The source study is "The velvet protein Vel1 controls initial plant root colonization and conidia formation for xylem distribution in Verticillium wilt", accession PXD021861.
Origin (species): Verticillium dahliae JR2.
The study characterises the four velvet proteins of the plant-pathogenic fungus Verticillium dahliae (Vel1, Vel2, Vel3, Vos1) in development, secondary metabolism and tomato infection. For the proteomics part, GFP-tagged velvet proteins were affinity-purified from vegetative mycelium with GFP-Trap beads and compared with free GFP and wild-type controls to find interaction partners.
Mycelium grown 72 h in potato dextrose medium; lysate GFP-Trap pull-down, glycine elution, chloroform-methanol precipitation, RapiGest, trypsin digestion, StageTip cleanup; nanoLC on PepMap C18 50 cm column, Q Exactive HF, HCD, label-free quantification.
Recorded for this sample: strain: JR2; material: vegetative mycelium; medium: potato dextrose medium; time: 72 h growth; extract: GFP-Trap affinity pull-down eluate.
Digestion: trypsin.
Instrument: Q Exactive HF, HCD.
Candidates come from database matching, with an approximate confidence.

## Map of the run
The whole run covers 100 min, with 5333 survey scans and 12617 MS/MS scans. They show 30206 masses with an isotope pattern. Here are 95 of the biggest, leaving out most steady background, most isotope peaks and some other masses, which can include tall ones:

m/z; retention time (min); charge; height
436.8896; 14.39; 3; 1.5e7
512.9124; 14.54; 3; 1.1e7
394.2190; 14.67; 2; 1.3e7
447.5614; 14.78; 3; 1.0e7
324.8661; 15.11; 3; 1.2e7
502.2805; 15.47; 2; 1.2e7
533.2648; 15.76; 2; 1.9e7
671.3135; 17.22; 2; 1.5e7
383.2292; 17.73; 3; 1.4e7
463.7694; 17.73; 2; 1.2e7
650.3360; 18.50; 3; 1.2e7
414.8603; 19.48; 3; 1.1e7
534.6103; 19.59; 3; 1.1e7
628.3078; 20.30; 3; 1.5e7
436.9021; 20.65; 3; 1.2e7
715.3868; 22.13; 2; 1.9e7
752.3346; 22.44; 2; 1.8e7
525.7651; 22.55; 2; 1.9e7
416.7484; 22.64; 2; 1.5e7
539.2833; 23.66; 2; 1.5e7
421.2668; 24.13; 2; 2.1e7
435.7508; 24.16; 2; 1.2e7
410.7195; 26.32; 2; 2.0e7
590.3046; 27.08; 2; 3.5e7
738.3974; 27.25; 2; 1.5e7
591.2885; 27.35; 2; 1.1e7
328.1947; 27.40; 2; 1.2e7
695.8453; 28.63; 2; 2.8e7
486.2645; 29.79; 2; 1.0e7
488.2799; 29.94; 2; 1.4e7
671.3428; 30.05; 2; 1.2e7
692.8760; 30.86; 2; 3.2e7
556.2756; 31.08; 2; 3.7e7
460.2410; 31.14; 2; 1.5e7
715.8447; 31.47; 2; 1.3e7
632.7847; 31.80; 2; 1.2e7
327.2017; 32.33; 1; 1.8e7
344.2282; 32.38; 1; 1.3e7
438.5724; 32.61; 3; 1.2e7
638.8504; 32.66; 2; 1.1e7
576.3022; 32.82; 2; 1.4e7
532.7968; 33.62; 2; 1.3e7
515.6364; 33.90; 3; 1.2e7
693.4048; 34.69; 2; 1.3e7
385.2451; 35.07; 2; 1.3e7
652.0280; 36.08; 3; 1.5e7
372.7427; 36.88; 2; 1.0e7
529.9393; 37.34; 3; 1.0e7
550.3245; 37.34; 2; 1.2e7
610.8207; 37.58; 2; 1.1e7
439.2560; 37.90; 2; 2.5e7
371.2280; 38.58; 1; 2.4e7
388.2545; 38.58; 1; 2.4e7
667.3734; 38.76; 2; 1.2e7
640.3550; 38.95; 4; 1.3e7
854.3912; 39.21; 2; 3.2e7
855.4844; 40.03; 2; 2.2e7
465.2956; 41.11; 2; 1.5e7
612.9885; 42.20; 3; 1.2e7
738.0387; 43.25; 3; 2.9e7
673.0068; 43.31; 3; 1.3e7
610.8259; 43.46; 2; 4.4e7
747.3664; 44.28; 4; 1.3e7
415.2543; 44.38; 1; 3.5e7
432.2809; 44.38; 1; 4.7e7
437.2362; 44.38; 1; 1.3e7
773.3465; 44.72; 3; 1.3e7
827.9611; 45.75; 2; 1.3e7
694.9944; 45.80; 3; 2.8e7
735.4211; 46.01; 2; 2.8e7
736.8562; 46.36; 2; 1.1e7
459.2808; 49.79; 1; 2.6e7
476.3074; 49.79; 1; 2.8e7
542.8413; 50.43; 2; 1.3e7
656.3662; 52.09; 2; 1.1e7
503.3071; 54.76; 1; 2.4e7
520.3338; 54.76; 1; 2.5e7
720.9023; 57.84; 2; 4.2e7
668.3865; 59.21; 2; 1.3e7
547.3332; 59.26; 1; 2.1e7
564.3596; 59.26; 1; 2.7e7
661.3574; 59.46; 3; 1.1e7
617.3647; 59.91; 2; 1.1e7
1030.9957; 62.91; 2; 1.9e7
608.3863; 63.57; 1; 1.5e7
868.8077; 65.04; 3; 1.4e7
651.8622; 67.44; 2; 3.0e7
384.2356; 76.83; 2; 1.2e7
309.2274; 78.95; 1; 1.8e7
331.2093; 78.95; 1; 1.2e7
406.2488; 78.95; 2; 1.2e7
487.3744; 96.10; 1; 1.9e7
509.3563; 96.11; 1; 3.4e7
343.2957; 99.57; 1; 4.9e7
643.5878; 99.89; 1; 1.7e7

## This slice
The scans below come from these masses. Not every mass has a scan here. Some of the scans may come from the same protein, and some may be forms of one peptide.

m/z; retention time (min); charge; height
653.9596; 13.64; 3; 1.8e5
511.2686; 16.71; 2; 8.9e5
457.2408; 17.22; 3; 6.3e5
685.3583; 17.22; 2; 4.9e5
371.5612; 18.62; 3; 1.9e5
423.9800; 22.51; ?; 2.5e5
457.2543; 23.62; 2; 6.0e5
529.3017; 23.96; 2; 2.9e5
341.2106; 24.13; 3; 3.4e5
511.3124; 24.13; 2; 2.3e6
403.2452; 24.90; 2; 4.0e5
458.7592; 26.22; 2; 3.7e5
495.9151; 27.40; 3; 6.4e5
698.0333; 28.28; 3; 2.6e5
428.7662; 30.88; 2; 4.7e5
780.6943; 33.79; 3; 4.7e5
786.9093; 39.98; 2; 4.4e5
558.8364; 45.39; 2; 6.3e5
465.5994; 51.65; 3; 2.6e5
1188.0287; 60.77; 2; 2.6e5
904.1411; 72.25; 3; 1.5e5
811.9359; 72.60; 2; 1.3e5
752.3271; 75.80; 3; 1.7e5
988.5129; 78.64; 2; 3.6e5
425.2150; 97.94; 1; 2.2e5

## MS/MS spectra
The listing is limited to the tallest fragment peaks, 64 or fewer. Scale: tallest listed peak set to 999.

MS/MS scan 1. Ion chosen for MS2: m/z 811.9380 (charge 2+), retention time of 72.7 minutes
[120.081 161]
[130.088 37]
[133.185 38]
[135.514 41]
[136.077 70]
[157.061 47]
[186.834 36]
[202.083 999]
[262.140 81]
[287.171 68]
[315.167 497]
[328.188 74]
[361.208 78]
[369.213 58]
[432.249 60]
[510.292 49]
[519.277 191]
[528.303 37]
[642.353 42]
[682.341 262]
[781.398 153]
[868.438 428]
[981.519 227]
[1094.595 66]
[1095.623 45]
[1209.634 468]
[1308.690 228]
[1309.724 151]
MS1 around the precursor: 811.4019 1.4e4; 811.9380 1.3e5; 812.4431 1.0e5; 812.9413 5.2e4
Match: SNLVDLLSVYSAVDK (99%)
Source protein: homocitrate synthase (BJF96_g1292, A0A2J8E7U1)
Fragment matches: [(202.08, "b2"), (315.17, "b3"), (1209.63, "y11"), (868.44, "y8"), (682.34, "y6"), (1308.69, "y12"), (981.52, "y9"), (519.28, "y5"), (781.40, "y7"), (262.14, "y2"), (361.21, "y3"), (328.19, "int LVD"), (136.08, "Imm-Y"), (287.17, "a3"), (1094.60, "y10"), (432.25, "y4"), (642.35, "b6"), (130.09, "y1-NH3")]

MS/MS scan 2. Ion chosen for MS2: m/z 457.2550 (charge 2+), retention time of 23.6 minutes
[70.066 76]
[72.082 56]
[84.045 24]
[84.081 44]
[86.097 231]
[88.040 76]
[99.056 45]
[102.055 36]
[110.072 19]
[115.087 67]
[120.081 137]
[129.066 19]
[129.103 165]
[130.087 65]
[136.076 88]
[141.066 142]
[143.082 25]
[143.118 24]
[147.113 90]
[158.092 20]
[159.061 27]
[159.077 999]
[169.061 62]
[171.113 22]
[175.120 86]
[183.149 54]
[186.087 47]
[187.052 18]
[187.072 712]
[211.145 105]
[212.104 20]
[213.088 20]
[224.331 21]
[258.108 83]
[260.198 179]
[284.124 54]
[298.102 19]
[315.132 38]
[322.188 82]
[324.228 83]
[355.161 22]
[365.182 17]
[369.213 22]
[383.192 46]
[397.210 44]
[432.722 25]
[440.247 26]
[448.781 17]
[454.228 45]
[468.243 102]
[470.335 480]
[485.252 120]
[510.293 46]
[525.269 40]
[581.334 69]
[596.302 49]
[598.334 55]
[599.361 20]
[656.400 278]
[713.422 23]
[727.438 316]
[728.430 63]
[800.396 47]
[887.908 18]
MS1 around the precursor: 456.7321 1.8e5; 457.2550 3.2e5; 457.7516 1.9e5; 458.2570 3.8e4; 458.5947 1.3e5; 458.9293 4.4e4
Match: DAAGEPLLK (99%)
Source protein: D-lactate dehydratase (VDGE_09321, A0A366NI64)
Fragment matches: [(159.08, "a2"), (187.07, "b2"), (470.34, "y4"), (727.44, "y7"), (656.40, "y6"), (86.10, "Imm-L/I"), (260.20, "y2"), (129.10, "y1-H2O"), (211.15, "int PL"), (147.11, "y1"), (258.11, "b3"), (324.23, "int PLL"), (88.04, "a1"), (70.07, "Imm-P"), (115.09, "int AA-CO"), (130.09, "y1-NH3"), (169.06, "b2-H2O"), (183.15, "int PL-CO"), (284.12, "int GEP"), (84.08, "Imm-K-NH3"), (397.21, "int GEPL"), (315.13, "b4"), (102.06, "Imm-E"), (143.08, "int AA"), (84.05, "Imm-E-H2O"), (355.16, "int AGEP"), (129.07, "int AG")]

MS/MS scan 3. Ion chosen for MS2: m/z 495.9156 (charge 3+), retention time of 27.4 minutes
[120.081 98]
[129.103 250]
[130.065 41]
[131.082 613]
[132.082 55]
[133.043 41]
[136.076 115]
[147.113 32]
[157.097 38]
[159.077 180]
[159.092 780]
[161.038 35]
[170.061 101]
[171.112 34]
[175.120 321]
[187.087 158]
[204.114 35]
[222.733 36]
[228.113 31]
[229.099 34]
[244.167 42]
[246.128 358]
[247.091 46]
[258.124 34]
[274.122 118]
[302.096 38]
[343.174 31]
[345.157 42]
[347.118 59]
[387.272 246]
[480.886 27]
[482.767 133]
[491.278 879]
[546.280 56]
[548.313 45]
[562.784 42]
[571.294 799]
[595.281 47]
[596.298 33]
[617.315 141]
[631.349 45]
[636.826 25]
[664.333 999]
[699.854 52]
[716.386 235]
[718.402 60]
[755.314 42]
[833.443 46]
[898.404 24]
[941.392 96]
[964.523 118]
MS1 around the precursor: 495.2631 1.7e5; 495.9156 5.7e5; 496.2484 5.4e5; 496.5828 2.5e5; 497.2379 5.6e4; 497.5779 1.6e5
Match: SAWC(+57.02)PPREDVLR (99%)
Source protein: Riboflavin kinase (BJF96_g2902, A0A366P7M9)
Fragment matches: [(664.33, "y10++"), (491.28, "y8++"), (571.29, "y9++"), (159.09, "Imm-W"), (131.08, "a2"), (175.12, "y1"), (387.27, "y3"), (159.08, "b2"), (482.77, "y8-NH3++"), (964.52, "y8-NH3"), (347.12, "int WC(+57.02)"), (699.85, "y11++"), (595.28, "int PPRED"), (631.35, "y5"), (345.16, "b3"), (562.78, "y9-NH3++"), (133.04, "Imm-C(cam)"), (258.12, "int AW")]

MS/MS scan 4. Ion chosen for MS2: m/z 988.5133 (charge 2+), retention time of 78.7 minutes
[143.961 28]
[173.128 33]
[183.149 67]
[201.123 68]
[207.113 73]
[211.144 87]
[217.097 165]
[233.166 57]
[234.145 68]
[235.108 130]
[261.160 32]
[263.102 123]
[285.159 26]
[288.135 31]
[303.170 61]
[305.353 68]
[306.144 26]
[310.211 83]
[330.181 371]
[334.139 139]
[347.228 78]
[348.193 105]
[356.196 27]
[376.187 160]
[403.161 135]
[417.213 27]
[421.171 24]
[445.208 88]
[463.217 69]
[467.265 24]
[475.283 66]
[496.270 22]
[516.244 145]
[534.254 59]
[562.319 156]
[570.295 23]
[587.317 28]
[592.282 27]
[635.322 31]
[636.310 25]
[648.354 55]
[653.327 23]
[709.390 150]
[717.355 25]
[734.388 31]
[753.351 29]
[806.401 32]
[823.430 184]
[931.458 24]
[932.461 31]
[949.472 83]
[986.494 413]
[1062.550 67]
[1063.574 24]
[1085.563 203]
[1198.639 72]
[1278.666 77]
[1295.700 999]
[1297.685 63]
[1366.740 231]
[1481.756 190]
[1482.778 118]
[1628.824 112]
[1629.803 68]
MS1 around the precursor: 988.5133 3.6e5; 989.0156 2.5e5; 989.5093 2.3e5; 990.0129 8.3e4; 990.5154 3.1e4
Match: FSLFDAPLVYNFSQISK (99%)
Source protein: Glycosyl hydrolase family 13 catalytic domain-containing protein (VDGE_07715, A0A444S4W4)
Fragment matches: [(1295.70, "y11"), (986.49, "y8"), (330.18, "b3-H2O"), (1366.74, "y12"), (1085.56, "y9"), (1481.76, "y13"), (823.43, "y7"), (217.10, "b2-H2O"), (376.19, "int LFD"), (562.32, "y5"), (709.39, "y6"), (334.14, "int FDA"), (235.11, "b2"), (263.10, "int FD"), (1628.82, "y14"), (348.19, "b3"), (211.14, "int PL"), (310.21, "int PLV"), (347.23, "y3"), (1278.67, "y11-NH3"), (207.11, "a2"), (1198.64, "y10"), (463.22, "int SLFD"), (201.12, "int SL"), (1629.80, "b14"), (234.15, "y2"), (183.15, "int PL-CO"), (475.28, "y4"), (233.17, "int LF-CO"), (648.35, "y11++"), (173.13, "int SL-CO"), (261.16, "int LF"), (806.40, "y7-NH3"), (734.39, "int PLVYNF"), (587.32, "int PLVYN"), (592.28, "b5-H2O")]

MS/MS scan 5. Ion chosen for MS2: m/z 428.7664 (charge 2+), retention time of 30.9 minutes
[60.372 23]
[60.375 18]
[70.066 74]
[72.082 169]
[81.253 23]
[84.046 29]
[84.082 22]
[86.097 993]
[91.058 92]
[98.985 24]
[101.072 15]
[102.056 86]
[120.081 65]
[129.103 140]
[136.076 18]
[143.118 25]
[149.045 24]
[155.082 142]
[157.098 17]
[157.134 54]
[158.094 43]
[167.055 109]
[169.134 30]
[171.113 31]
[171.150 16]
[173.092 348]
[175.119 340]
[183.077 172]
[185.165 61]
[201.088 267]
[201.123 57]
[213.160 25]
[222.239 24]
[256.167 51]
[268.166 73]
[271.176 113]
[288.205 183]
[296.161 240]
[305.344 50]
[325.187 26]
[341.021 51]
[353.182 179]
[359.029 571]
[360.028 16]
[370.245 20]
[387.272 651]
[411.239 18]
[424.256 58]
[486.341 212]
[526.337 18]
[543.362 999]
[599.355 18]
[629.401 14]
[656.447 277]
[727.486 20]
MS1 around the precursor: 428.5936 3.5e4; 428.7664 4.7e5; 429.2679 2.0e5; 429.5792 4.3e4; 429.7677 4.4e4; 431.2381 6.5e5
Match: EALGVVLR (99%)
Source protein: RmlD-like substrate binding domain-containing protein (BJF96_g7179, A0AA44WH30)
Fragment matches: [(543.36, "y5"), (86.10, "Imm-L/I"), (387.27, "y3"), (173.09, "a2"), (175.12, "y1"), (656.45, "y6"), (201.09, "b2"), (296.16, "b3-H2O"), (486.34, "y4"), (288.21, "y2"), (353.18, "b4-H2O"), (183.08, "b2-H2O"), (72.08, "Imm-V"), (129.10, "int GV-CO"), (271.18, "y2-NH3"), (102.06, "a1"), (185.17, "int VL-CO"), (256.17, "int GVV"), (158.09, "y1-NH3"), (171.11, "int LG"), (84.05, "Imm-E-H2O"), (213.16, "int VL"), (143.12, "int LG-CO"), (370.25, "y3-NH3"), (727.49, "y7"), (526.34, "y5-NH3"), (157.10, "int GV")]

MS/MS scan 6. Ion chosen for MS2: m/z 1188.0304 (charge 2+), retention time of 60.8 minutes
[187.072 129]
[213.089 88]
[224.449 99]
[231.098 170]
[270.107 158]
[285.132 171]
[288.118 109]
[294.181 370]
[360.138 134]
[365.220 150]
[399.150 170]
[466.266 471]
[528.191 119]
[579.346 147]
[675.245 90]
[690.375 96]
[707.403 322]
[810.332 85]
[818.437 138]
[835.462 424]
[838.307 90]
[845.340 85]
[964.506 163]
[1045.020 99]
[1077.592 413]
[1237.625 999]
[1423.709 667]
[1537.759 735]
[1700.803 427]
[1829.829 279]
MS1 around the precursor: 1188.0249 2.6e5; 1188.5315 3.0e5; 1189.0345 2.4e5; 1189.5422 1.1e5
Match: GETEEEYNWC(+57.02)LEQQLTAFK (99%)
Source protein: Adenosylhomocysteinase (BJF96_g5168, A0A2J8F7L7)
Fragment matches: [(1237.63, "y10"), (1537.76, "y12"), (1423.71, "y11"), (466.27, "y4"), (1700.80, "y13"), (835.46, "y7"), (1077.59, "y9"), (294.18, "y2"), (707.40, "y6"), (1829.83, "y14"), (399.15, "b4-H2O"), (231.10, "int ET"), (964.51, "y8"), (270.11, "b3-H2O"), (365.22, "y3"), (579.35, "y5"), (818.44, "y7-NH3"), (360.14, "int ETE"), (187.07, "b2"), (528.19, "b5-H2O"), (288.12, "b3"), (690.38, "y6-NH3"), (675.25, "b6"), (838.31, "b7"), (213.09, "int ET-H2O")]

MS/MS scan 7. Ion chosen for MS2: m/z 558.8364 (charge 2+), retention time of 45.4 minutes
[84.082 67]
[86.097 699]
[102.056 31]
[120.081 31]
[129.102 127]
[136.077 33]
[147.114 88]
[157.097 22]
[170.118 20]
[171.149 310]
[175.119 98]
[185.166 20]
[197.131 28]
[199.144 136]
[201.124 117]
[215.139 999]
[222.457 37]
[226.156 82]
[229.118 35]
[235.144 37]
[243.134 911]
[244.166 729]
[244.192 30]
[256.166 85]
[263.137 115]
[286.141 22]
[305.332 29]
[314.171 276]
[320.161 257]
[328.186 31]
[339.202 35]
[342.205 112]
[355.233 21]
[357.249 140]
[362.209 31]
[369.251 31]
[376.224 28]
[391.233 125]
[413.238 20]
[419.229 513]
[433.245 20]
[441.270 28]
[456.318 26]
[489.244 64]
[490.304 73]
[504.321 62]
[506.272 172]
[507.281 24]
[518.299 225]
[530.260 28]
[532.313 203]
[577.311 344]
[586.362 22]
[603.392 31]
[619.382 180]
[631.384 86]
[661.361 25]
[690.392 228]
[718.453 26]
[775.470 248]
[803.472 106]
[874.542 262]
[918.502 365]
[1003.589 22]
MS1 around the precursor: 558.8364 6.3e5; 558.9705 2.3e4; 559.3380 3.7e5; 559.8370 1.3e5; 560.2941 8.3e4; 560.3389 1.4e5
Match: LEVGVYVIPK (99%)
Source protein: Adenosylhomocysteinase (BJF96_g5168, A0A2J8F7L7)
Fragment matches: [(215.14, "a2"), (243.13, "b2"), (244.17, "y2"), (86.10, "Imm-L/I"), (419.23, "int VGVY"), (874.54, "y8"), (320.16, "int GVY"), (775.47, "y7"), (619.38, "y5"), (357.25, "y3"), (129.10, "y1-H2O"), (201.12, "int EV-CO"), (263.14, "int VY"), (342.21, "b3"), (147.11, "y1"), (256.17, "int VGV"), (226.16, "y2-H2O"), (84.08, "Imm-K-NH3"), (235.14, "int VY-CO"), (229.12, "int EV"), (136.08, "Imm-Y"), (102.06, "Imm-E"), (362.21, "int VYV"), (376.22, "int YVI"), (456.32, "y4"), (718.45, "y6"), (661.36, "b6"), (286.14, "int EVG"), (1003.59, "y9"), (157.10, "int VG")]

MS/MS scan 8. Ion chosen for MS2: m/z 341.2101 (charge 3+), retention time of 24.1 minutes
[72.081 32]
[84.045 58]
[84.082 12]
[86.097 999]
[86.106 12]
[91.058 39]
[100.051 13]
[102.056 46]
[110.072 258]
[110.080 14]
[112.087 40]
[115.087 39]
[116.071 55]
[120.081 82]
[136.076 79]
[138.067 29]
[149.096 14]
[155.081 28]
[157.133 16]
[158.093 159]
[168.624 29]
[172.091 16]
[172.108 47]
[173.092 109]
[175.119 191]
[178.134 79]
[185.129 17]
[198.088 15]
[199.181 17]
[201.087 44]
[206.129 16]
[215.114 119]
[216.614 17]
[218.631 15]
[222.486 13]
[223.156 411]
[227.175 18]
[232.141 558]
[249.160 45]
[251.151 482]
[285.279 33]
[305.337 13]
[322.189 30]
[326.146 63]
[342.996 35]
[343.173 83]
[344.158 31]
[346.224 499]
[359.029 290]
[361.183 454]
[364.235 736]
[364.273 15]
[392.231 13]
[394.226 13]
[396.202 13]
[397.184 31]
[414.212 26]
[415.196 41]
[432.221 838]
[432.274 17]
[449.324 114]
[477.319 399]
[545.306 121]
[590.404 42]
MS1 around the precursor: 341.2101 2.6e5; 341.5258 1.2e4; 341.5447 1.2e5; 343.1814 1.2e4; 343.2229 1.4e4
Match: HIILLAEGR (99%)
Source protein: Adenosylhomocysteinase (BJF96_g5168, A0A2J8F7L7)
Fragment matches: [(86.10, "Imm-L/I"), (432.22, "y4"), (364.24, "b3"), (232.14, "y2"), (346.22, "b3-H2O"), (251.15, "b2"), (361.18, "y3"), (223.16, "a2"), (477.32, "b4"), (110.07, "Imm-H"), (175.12, "y1"), (158.09, "y1-NH3"), (545.31, "y5"), (215.11, "y2-NH3"), (449.32, "a4"), (173.09, "int AE-CO"), (343.17, "y3-H2O"), (84.05, "Imm-E-H2O"), (102.06, "Imm-E"), (201.09, "int AE"), (590.40, "b5"), (415.20, "y4-NH3"), (112.09, "Imm-R-NH3"), (344.16, "y3-NH3"), (414.21, "y4-H2O"), (227.18, "int II"), (216.61, "y4++"), (199.18, "int II-CO"), (185.13, "int LA"), (157.13, "int LA-CO"), (172.09, "y3-H2O++")]

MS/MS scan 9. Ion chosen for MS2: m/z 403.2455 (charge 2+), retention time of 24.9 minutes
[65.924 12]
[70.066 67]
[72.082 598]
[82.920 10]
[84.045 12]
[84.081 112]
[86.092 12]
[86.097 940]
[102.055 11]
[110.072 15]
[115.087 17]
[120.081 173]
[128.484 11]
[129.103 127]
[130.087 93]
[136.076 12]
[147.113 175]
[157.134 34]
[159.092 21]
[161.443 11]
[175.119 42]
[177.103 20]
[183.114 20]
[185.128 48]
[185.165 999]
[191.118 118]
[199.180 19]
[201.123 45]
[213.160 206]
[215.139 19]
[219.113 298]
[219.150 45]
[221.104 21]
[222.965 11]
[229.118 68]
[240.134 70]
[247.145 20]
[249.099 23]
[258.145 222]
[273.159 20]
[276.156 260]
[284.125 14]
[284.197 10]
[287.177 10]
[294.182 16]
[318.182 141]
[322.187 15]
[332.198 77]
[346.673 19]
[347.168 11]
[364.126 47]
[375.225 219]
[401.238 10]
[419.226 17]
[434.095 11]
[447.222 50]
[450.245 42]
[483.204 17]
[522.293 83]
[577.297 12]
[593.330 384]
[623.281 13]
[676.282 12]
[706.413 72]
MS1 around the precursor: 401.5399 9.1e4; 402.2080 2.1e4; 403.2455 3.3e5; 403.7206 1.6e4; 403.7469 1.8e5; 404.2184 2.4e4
Match: VIAFVEK (50%) or VLAFVEK (50%)
Source protein: Carnitinyl-CoA dehydratase (BJF96_g3580, A0AA45ANC4)
Fragment matches for the first candidate: [(185.17, "a2"), (86.10, "Imm-L/I"), (72.08, "Imm-V"), (593.33, "y5"), (219.11, "int AF"), (276.16, "y2"), (258.15, "y2-H2O"), (375.23, "y3"), (213.16, "b2"), (147.11, "y1"), (120.08, "Imm-F"), (318.18, "int AFV"), (129.10, "y1-H2O"), (191.12, "int AF-CO"), (84.08, "Imm-K-NH3"), (130.09, "y1-NH3"), (522.29, "y4"), (332.20, "int IAF"), (706.41, "y6"), (229.12, "int VE"), (447.22, "int AFVE"), (185.13, "int IA"), (201.12, "int VE-CO"), (219.15, "int FV-CO"), (157.13, "int IA-CO"), (247.15, "int FV"), (84.05, "Imm-E-H2O"), (102.06, "Imm-E"), (284.20, "b3")]

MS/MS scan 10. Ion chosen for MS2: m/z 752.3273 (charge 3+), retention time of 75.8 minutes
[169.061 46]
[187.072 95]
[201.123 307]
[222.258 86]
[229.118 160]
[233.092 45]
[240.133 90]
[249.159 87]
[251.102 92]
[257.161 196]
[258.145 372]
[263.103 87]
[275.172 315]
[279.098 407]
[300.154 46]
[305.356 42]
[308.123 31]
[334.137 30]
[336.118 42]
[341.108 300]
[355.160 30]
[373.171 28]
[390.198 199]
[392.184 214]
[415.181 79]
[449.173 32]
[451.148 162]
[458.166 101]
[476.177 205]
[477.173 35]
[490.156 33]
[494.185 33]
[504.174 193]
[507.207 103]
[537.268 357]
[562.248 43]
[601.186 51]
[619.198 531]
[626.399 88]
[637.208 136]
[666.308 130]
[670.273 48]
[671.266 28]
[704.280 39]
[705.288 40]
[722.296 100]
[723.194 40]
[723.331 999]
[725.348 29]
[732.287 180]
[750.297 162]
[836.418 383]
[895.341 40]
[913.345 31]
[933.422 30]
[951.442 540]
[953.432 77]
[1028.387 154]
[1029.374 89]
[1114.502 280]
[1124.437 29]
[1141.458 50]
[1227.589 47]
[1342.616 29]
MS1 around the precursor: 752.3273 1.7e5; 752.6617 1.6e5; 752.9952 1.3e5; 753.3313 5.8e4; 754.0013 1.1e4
Match: EGN(+0.98)GYDIYDLYDLGEFDQK (95%)
Source protein: Glycosyl hydrolase family 13 catalytic domain-containing protein (VDGE_07715, A0A444S4W4)
Fragment matches: [(723.33, "y6"), (951.44, "y8"), (619.20, "b6-H2O"), (279.10, "int YD"), (836.42, "y7"), (258.15, "y2-NH3"), (537.27, "y4"), (275.17, "y2"), (201.12, "int DI-CO"), (341.11, "b4-H2O"), (1114.50, "y9"), (392.18, "int YDI"), (390.20, "y3"), (257.16, "y2-H2O"), (504.17, "b5-H2O"), (732.29, "b7-H2O"), (750.30, "b7"), (451.15, "int N(+0.98)GYD"), (229.12, "int DI"), (1028.39, "b9"), (637.21, "b6"), (666.31, "y5"), (507.21, "int DIYD"), (722.30, "a7"), (187.07, "b2"), (251.10, "int YD-CO"), (263.10, "int FD"), (415.18, "int DLGE"), (1141.46, "b10"), (1227.59, "y10"), (300.15, "int LGE"), (169.06, "b2-H2O"), (336.12, "int N(+0.98)GY"), (895.34, "b8-H2O"), (913.35, "b8"), (933.42, "y8-H2O"), (334.14, "int GEF"), (1342.62, "y11"), (1124.44, "b10-NH3"), (373.17, "y3-NH3")]

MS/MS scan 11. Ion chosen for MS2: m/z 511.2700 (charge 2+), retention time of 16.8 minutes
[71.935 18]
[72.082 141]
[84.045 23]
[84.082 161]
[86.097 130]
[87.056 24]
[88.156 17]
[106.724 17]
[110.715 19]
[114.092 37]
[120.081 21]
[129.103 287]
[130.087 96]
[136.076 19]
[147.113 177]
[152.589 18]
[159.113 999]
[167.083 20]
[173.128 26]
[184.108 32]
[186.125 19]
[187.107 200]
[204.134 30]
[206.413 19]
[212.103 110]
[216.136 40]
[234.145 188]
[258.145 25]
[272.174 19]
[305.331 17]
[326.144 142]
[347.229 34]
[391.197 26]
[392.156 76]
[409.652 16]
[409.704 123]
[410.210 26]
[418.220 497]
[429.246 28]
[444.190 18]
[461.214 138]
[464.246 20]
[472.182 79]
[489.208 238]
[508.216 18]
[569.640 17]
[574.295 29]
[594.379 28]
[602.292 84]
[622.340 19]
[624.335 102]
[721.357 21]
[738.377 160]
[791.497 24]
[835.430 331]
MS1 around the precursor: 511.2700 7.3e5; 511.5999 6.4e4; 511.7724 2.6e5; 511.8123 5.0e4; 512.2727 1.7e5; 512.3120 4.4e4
Match: SVPNNYISK (99%)
Source protein: Glutaredoxin domain-containing protein (VDGE_07202, A0A444RSW6)
Fragment matches: [(159.11, "a2"), (418.22, "y7++"), (835.43, "y7"), (129.10, "y1-H2O"), (489.21, "int PNNY"), (187.11, "b2"), (234.15, "y2"), (147.11, "y1"), (84.08, "Imm-K-NH3"), (738.38, "y6"), (326.14, "int PNN"), (72.08, "Imm-V"), (86.10, "Imm-L/I"), (409.70, "y7-NH3++"), (212.10, "int PN"), (624.34, "y5"), (130.09, "y1-NH3"), (602.29, "int PNNYI"), (392.16, "int NNY"), (216.14, "y2-H2O"), (347.23, "y3"), (184.11, "int PN-CO"), (391.20, "int NYI"), (87.06, "Imm-N"), (721.36, "y6-NH3"), (136.08, "Imm-Y")]

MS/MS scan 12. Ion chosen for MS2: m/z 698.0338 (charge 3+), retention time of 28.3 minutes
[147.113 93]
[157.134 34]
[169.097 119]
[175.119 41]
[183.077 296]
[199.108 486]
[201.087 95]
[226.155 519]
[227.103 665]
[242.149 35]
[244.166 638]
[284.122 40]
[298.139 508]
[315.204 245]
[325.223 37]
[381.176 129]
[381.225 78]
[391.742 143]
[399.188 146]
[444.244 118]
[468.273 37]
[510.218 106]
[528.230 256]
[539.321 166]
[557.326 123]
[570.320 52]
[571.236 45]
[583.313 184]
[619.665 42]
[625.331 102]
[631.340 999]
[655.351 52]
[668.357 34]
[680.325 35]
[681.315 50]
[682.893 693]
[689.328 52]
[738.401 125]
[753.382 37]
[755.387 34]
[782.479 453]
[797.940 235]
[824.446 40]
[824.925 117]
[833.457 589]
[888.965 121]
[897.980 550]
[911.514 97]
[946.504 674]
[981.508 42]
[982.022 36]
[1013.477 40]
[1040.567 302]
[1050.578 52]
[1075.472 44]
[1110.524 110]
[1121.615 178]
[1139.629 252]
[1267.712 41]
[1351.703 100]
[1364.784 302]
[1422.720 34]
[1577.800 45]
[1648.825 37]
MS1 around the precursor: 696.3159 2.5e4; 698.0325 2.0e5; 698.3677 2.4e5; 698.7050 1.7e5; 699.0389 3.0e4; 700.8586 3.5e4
Match: (+42.01)-SAPEATEPKVEEPKIEAPK (99%)
Source protein: RanBD1 domain-containing protein (BJF96_g7418, A0AA44WCZ3)
Fragment matches: [(631.34, "y17+++"), (682.89, "y12++"), (946.50, "y17++"), (227.10, "int PE"), (244.17, "y2"), (833.46, "y15++"), (897.98, "y16++"), (226.16, "y2-H2O"), (298.14, "b3"), (199.11, "int PE-CO"), (782.48, "y7"), (1364.78, "y12"), (1040.57, "y9"), (183.08, "b2-H2O"), (528.23, "int PEATE"), (1139.63, "y10"), (315.20, "y3"), (797.94, "y14++"), (583.31, "int PKVEE"), (1121.62, "y10-H2O"), (539.32, "y5-H2O"), (399.19, "int PEAT"), (391.74, "y7++"), (738.40, "y13-H2O++"), (557.33, "y5"), (888.97, "y16-H2O++"), (169.10, "int AP"), (444.24, "y4"), (824.93, "b15++"), (911.51, "y8"), (201.09, "b2"), (147.11, "y1"), (570.32, "y10++"), (1267.71, "y11"), (824.45, "y15-H2O++"), (325.22, "int PKV"), (1648.83, "b15"), (982.02, "y18++")]

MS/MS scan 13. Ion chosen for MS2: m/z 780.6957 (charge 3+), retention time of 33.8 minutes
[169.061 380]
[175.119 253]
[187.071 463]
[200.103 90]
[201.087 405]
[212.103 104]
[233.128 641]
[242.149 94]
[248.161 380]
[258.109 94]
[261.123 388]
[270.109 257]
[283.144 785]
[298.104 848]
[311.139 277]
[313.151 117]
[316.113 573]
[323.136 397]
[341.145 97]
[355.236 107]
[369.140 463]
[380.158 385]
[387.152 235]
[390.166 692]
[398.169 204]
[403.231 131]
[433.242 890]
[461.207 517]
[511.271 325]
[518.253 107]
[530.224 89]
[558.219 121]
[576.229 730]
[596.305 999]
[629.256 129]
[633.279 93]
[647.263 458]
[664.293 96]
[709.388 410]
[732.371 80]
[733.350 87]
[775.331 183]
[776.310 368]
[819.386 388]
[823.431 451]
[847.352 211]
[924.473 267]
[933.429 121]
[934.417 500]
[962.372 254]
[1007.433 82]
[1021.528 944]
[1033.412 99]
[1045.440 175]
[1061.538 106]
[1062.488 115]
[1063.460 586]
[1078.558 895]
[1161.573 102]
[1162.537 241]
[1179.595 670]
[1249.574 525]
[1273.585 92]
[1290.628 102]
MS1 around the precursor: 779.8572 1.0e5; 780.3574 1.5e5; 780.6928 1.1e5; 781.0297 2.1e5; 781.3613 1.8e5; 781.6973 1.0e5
Match: EGEAPYEADAQTGPTNLYGQTK (99%)
Source protein: RmlD-like substrate binding domain-containing protein (BJF96_g7179, A0AA44WH30)
Fragment matches: [(596.31, "y5"), (1021.53, "y9"), (1078.56, "y10"), (433.24, "y4"), (298.10, "b3-H2O"), (576.23, "int PYEAD"), (390.17, "int PYE"), (1179.60, "y11"), (233.13, "int PY-CO"), (316.11, "b3"), (461.21, "int EAPY"), (187.07, "b2"), (369.14, "b4-H2O"), (647.26, "b6"), (823.43, "y7"), (709.39, "y6"), (201.09, "int EA"), (261.12, "int PY"), (248.16, "y2"), (169.06, "b2-H2O"), (776.31, "b7"), (511.27, "y9++"), (924.47, "y8"), (962.37, "b9"), (387.15, "b4"), (847.35, "b8"), (629.26, "b6-H2O"), (313.15, "int PTN"), (1061.54, "y10-NH3"), (1290.63, "y12-NH3"), (1033.41, "b10"), (258.11, "int GEA"), (200.10, "int AQ")]
Apparently also in the isolation window: FYSVENSVDDVER, charge 2, m/z 779.86; its peaks: y1 175.12, b2 311.14, b3 398.17, y3 403.23, y4 518.25, y7 819.39, y8 933.43

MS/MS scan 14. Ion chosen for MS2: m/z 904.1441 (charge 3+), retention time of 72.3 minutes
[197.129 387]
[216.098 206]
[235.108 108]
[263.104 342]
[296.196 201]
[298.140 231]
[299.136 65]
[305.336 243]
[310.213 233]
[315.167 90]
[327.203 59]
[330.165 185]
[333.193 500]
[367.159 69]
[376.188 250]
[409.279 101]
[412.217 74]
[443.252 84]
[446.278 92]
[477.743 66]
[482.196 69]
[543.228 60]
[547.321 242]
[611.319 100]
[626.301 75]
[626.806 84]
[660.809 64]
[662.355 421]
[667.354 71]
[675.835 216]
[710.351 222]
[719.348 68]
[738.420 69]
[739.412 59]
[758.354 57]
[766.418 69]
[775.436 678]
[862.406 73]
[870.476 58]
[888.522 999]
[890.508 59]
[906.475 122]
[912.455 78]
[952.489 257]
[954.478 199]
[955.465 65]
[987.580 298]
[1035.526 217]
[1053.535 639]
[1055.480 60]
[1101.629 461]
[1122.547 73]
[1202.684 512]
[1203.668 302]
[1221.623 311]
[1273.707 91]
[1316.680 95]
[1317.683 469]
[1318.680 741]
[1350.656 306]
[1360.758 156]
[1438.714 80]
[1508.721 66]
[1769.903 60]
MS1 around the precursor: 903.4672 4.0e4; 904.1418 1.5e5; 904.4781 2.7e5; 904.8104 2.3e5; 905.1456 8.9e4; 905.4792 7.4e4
Match: VPVLYGHADTPAESATNVLLDTLWK (99%)
Source protein: RmlD-like substrate binding domain-containing protein (BJF96_g7179, A0AA44WH30)
Fragment matches: [(888.52, "y7"), (775.44, "y6"), (1053.54, "b10"), (1202.68, "y10"), (333.19, "y2"), (1101.63, "y9"), (662.36, "y5"), (197.13, "b2"), (1221.62, "b12"), (1350.66, "b13"), (987.58, "y8"), (952.49, "b9"), (547.32, "y4"), (310.21, "int PVL"), (298.14, "int PAE"), (710.35, "b14-H2O++"), (1035.53, "b10-H2O"), (675.84, "b13++"), (216.10, "int TN"), (296.20, "b3"), (330.17, "int LDT"), (1360.76, "y12"), (409.28, "b4"), (611.32, "b12++"), (446.28, "y3"), (1273.71, "y11"), (315.17, "int TNV"), (443.25, "int LLDT"), (862.41, "b17++"), (667.35, "int PVLYGH"), (766.42, "b7"), (719.35, "b14++"), (1508.72, "b15"), (327.20, "int NVL")]

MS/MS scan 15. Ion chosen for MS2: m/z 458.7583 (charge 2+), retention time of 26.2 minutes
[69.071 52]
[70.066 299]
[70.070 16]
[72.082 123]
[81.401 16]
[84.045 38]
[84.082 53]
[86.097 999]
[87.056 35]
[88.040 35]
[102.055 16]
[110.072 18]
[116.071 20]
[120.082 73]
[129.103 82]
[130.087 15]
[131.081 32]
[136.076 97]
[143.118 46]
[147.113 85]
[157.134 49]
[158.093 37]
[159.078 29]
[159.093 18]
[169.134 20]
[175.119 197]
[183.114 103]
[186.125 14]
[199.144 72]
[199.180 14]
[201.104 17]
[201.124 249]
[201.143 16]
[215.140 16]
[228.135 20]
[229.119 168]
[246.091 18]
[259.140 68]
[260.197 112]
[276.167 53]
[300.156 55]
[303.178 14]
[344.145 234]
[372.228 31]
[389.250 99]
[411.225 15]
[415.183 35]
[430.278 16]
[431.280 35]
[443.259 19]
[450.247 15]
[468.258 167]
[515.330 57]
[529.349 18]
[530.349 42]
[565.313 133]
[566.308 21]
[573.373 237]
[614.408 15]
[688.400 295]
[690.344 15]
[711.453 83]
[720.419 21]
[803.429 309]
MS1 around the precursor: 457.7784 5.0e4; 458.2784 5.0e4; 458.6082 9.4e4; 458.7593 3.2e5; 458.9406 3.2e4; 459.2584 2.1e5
Match: IDDIALTR (99%)
Source protein: T-complex protein 1 subunit delta (BJF96_g4746, A0A2J8FQA9)
Fragment matches: [(86.10, "Imm-L/I"), (803.43, "y7"), (688.40, "y6"), (201.12, "a2"), (573.37, "y5"), (344.15, "b3"), (175.12, "y1"), (229.12, "b2"), (389.25, "y3"), (259.14, "y2-NH3"), (300.16, "int DIA"), (276.17, "y2"), (158.09, "y1-NH3"), (415.18, "int DDIA"), (88.04, "Imm-D"), (372.23, "y3-NH3"), (443.26, "y4-NH3"), (215.14, "int LT"), (450.25, "precursor-NH3++")]

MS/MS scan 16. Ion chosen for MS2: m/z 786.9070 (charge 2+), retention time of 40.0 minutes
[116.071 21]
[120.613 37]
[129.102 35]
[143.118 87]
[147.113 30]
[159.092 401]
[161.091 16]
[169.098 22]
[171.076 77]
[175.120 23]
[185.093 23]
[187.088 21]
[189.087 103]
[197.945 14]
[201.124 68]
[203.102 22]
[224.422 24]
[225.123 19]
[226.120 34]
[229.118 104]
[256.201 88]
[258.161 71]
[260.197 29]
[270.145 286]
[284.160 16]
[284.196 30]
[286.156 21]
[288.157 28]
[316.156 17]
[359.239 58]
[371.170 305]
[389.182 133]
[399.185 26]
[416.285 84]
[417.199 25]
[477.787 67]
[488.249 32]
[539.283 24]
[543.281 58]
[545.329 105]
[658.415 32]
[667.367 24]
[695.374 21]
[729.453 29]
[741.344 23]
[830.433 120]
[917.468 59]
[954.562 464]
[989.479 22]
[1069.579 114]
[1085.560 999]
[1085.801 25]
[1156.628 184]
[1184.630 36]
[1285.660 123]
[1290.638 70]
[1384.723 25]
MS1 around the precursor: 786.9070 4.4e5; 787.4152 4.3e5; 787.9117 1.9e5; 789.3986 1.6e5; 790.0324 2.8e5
Match: STVESDPQAIEGVLK (90%)
Source protein: DUF1682 domain-containing protein (BJF96_g9128, A0A2J8EDF4)
Fragment matches: [(954.56, "y9"), (270.15, "b3-H2O"), (1156.63, "y11"), (1285.66, "y12"), (1069.58, "y10"), (545.33, "y5"), (189.09, "b2"), (416.29, "y4"), (171.08, "b2-H2O"), (477.79, "y9++"), (129.10, "y1-H2O"), (658.42, "y6"), (147.11, "y1"), (729.45, "y7"), (260.20, "y2"), (288.16, "b3"), (399.19, "b4-H2O"), (1384.72, "y13"), (417.20, "b4"), (539.28, "int PQAIE"), (161.09, "a2")]

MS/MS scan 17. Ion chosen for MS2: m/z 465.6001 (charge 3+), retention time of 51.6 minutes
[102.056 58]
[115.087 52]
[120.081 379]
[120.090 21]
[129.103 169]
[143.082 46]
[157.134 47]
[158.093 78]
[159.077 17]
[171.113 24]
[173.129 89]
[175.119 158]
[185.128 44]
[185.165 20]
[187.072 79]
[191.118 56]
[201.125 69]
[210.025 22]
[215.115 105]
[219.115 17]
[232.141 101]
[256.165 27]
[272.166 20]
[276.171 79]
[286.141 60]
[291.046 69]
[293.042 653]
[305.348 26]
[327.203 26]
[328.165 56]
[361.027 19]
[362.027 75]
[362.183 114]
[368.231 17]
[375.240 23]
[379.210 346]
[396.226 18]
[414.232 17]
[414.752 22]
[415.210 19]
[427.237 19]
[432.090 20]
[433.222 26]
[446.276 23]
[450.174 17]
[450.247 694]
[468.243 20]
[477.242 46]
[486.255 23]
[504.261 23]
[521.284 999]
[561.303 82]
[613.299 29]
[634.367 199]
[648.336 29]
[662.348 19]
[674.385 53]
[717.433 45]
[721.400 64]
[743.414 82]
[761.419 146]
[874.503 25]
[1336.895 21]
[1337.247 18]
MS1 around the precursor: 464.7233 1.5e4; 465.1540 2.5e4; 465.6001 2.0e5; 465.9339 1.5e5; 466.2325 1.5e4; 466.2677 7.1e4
Match: FKVADLSLAAFGR (98%)
Source protein: Adenosylhomocysteinase (BJF96_g5168, A0A2J8F7L7)
Fragment matches: [(521.28, "y5"), (450.25, "y4"), (120.08, "Imm-F"), (379.21, "y3"), (634.37, "y6"), (175.12, "y1"), (761.42, "b7"), (362.18, "y3-NH3"), (215.12, "y2-NH3"), (232.14, "y2"), (173.13, "int LS-CO"), (743.41, "b7-H2O"), (561.30, "b5"), (276.17, "b2"), (187.07, "int AD"), (158.09, "y1-NH3"), (201.13, "int LS"), (721.40, "y7"), (286.14, "int VAD"), (191.12, "int AF-CO"), (674.39, "b6"), (115.09, "int AA-CO"), (157.13, "int LA-CO"), (143.08, "int AA"), (185.13, "int LA"), (256.17, "int LAA"), (433.22, "y4-NH3"), (874.50, "b8"), (171.11, "int VA"), (375.24, "b3"), (446.28, "b4"), (504.26, "y5-NH3"), (414.23, "int KVAD"), (159.08, "int AD-CO"), (219.12, "int AF")]

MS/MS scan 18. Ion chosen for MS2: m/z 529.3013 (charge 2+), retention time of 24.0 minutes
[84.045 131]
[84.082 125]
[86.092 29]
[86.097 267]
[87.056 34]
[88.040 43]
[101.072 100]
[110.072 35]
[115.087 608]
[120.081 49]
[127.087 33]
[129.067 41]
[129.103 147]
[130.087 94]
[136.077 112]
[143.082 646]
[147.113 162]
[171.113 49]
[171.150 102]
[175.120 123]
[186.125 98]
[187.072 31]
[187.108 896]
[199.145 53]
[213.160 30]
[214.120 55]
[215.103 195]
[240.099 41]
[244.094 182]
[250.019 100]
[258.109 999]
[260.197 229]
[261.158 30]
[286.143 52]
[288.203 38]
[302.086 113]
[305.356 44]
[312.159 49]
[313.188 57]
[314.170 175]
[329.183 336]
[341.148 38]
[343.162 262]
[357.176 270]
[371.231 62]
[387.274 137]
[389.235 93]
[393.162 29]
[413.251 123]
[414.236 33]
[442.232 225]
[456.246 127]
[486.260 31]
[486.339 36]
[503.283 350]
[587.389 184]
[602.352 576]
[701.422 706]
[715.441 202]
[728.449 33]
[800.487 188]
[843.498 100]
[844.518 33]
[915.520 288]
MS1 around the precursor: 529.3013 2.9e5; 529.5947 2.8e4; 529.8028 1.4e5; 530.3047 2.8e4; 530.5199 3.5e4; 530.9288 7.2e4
Match: AADVVVNEIK (99%)
Source protein: Peroxisomal hydratase-dehydrogenase-epimerase (BJF96_g2464, A0A2J8FHK8)
Fragment matches: [(258.11, "b3"), (187.11, "int DV-CO"), (701.42, "y6"), (143.08, "b2"), (115.09, "a2"), (602.35, "y5"), (503.28, "y4"), (329.18, "a4"), (915.52, "y8"), (357.18, "b4"), (86.10, "Imm-L/I"), (343.16, "int VNE"), (260.20, "y2"), (442.23, "int VVNE"), (215.10, "int DV"), (800.49, "y7"), (244.09, "int NE"), (314.17, "int DVV"), (147.11, "y1"), (129.10, "y1-H2O"), (84.05, "Imm-E-H2O"), (456.25, "b5"), (84.08, "Imm-K-NH3"), (171.15, "int VV-CO"), (186.13, "int VN-CO"), (130.09, "y1-NH3"), (371.23, "y3-H2O"), (313.19, "int VVN"), (214.12, "int VN"), (199.15, "int VV"), (286.14, "int ADV"), (88.04, "Imm-D"), (240.10, "b3-H2O"), (87.06, "Imm-N"), (486.26, "y4-NH3"), (187.07, "int AD")]

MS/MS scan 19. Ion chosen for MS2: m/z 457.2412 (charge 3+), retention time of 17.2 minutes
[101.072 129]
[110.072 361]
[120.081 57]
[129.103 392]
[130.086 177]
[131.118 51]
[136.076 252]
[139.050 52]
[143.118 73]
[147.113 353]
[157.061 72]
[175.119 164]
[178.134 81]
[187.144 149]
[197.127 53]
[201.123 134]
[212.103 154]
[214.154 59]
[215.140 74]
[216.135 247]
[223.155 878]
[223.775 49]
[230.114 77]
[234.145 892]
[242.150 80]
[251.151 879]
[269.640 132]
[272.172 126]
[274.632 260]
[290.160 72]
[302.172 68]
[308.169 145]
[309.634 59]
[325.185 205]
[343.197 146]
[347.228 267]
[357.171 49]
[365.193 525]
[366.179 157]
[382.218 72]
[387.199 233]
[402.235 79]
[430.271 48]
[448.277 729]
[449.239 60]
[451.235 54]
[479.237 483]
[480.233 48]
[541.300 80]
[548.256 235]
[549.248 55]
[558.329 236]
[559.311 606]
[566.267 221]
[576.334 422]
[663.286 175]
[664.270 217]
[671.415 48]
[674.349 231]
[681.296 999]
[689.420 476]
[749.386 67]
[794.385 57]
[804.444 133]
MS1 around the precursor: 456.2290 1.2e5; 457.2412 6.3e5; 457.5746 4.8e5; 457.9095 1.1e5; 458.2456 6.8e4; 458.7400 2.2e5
Match: HIGGNSDLQTLSK (99%)
Source protein: Glutaredoxin domain-containing protein (VDGE_07202, A0A444RSW6)
Fragment matches: [(681.30, "b7"), (234.15, "y2"), (251.15, "b2"), (223.16, "a2"), (448.28, "y4"), (559.31, "y5-NH3"), (365.19, "b4"), (479.24, "b5"), (689.42, "y6"), (576.33, "y5"), (129.10, "y1-H2O"), (110.07, "Imm-H"), (147.11, "y1"), (347.23, "y3"), (274.63, "b6-H2O++"), (216.14, "y2-H2O"), (558.33, "y5-H2O"), (548.26, "b6-H2O"), (566.27, "b6"), (664.27, "b7-NH3"), (325.19, "int LQT-H2O"), (130.09, "y1-NH3"), (663.29, "b7-H2O"), (212.10, "int QT-H2O"), (187.14, "int TL-CO"), (343.20, "int LQT"), (308.17, "b3"), (201.12, "int LS"), (804.44, "y7"), (101.07, "Imm-Q"), (242.15, "int LQ"), (230.11, "int QT"), (215.14, "int TL"), (290.16, "b3-H2O"), (302.17, "int TLS"), (214.15, "int LQ-CO"), (794.39, "b8"), (549.25, "b6-NH3"), (451.24, "precursor-H2O+++"), (197.13, "int TL-H2O"), (430.27, "y4-H2O"), (671.42, "y6-H2O")]

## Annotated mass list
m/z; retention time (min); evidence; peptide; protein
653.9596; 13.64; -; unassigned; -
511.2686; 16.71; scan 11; SVPNNYISK; Glutaredoxin domain-containing protein (A0A444RSW6)
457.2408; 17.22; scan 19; HIGGNSDLQTLSK; Glutaredoxin domain-containing protein (A0A444RSW6)
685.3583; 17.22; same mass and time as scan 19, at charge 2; HIGGNSDLQTLSK; Glutaredoxin domain-containing protein (A0A444RSW6)
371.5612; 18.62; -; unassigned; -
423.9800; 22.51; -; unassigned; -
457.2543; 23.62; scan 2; DAAGEPLLK; D-lactate dehydratase (A0A366NI64)
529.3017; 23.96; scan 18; AADVVVNEIK; Peroxisomal hydratase-dehydrogenase-epimerase (A0A2J8FHK8)
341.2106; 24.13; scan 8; HIILLAEGR; Adenosylhomocysteinase (A0A2J8F7L7)
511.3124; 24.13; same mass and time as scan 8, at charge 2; HIILLAEGR; Adenosylhomocysteinase (A0A2J8F7L7)
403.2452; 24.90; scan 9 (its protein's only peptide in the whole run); VIAFVEK (I or L uncertain); Carnitinyl-CoA dehydratase (A0AA45ANC4) (rests on one peptide)
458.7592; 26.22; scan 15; IDDIALTR; T-complex protein 1 subunit delta (A0A2J8FQA9)
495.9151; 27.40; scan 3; SAWC(+57.02)PPREDVLR; Riboflavin kinase (A0A366P7M9)
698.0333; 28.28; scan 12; (+42.01)-SAPEATEPKVEEPKIEAPK; RanBD1 domain-containing protein (A0AA44WCZ3)
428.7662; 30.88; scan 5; EALGVVLR; RmlD-like substrate binding domain-containing protein (A0AA44WH30)
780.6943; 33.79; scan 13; EGEAPYEADAQTGPTNLYGQTK; RmlD-like substrate binding domain-containing protein (A0AA44WH30)
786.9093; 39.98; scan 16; STVESDPQAIEGVLK; DUF1682 domain-containing protein (A0A2J8EDF4)
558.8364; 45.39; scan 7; LEVGVYVIPK; Adenosylhomocysteinase (A0A2J8F7L7)
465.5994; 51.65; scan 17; FKVADLSLAAFGR; Adenosylhomocysteinase (A0A2J8F7L7)
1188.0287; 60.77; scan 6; GETEEEYNWC(+57.02)LEQQLTAFK; Adenosylhomocysteinase (A0A2J8F7L7)
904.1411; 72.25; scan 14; VPVLYGHADTPAESATNVLLDTLWK; RmlD-like substrate binding domain-containing protein (A0AA44WH30)
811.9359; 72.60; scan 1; SNLVDLLSVYSAVDK; homocitrate synthase (A0A2J8E7U1)
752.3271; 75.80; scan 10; EGN(+0.98)GYDIYDLYDLGEFDQK; Glycosyl hydrolase family 13 catalytic domain-containing protein (A0A444S4W4)
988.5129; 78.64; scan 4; FSLFDAPLVYNFSQISK; Glycosyl hydrolase family 13 catalytic domain-containing protein (A0A444S4W4)
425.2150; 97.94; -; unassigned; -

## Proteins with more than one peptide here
- Scans 4 and 10: 2 peptides of Glycosyl hydrolase family 13 catalytic domain-containing protein (VDGE_07715, A0A444S4W4). These scans cover residues 58-76 and 292-308 of its 510 residues.
- Scans 5, 13 and 14: 3 peptides of RmlD-like substrate binding domain-containing protein (BJF96_g7179, A0AA44WH30). These scans cover residues 120-141 and 158-190 of its 316 residues.
- Scans 6, 7, 8 and 17: 4 peptides of Adenosylhomocysteinase (BJF96_g5168, A0A2J8F7L7). These scans cover residues 8-20, 105-123, 338-346 and 396-405 of its 449 residues.
- Scans 11 and 19: 2 peptides of Glutaredoxin domain-containing protein (VDGE_07202, A0A444RSW6). These scans cover residues 165-173 and 175-187 of its 206 residues.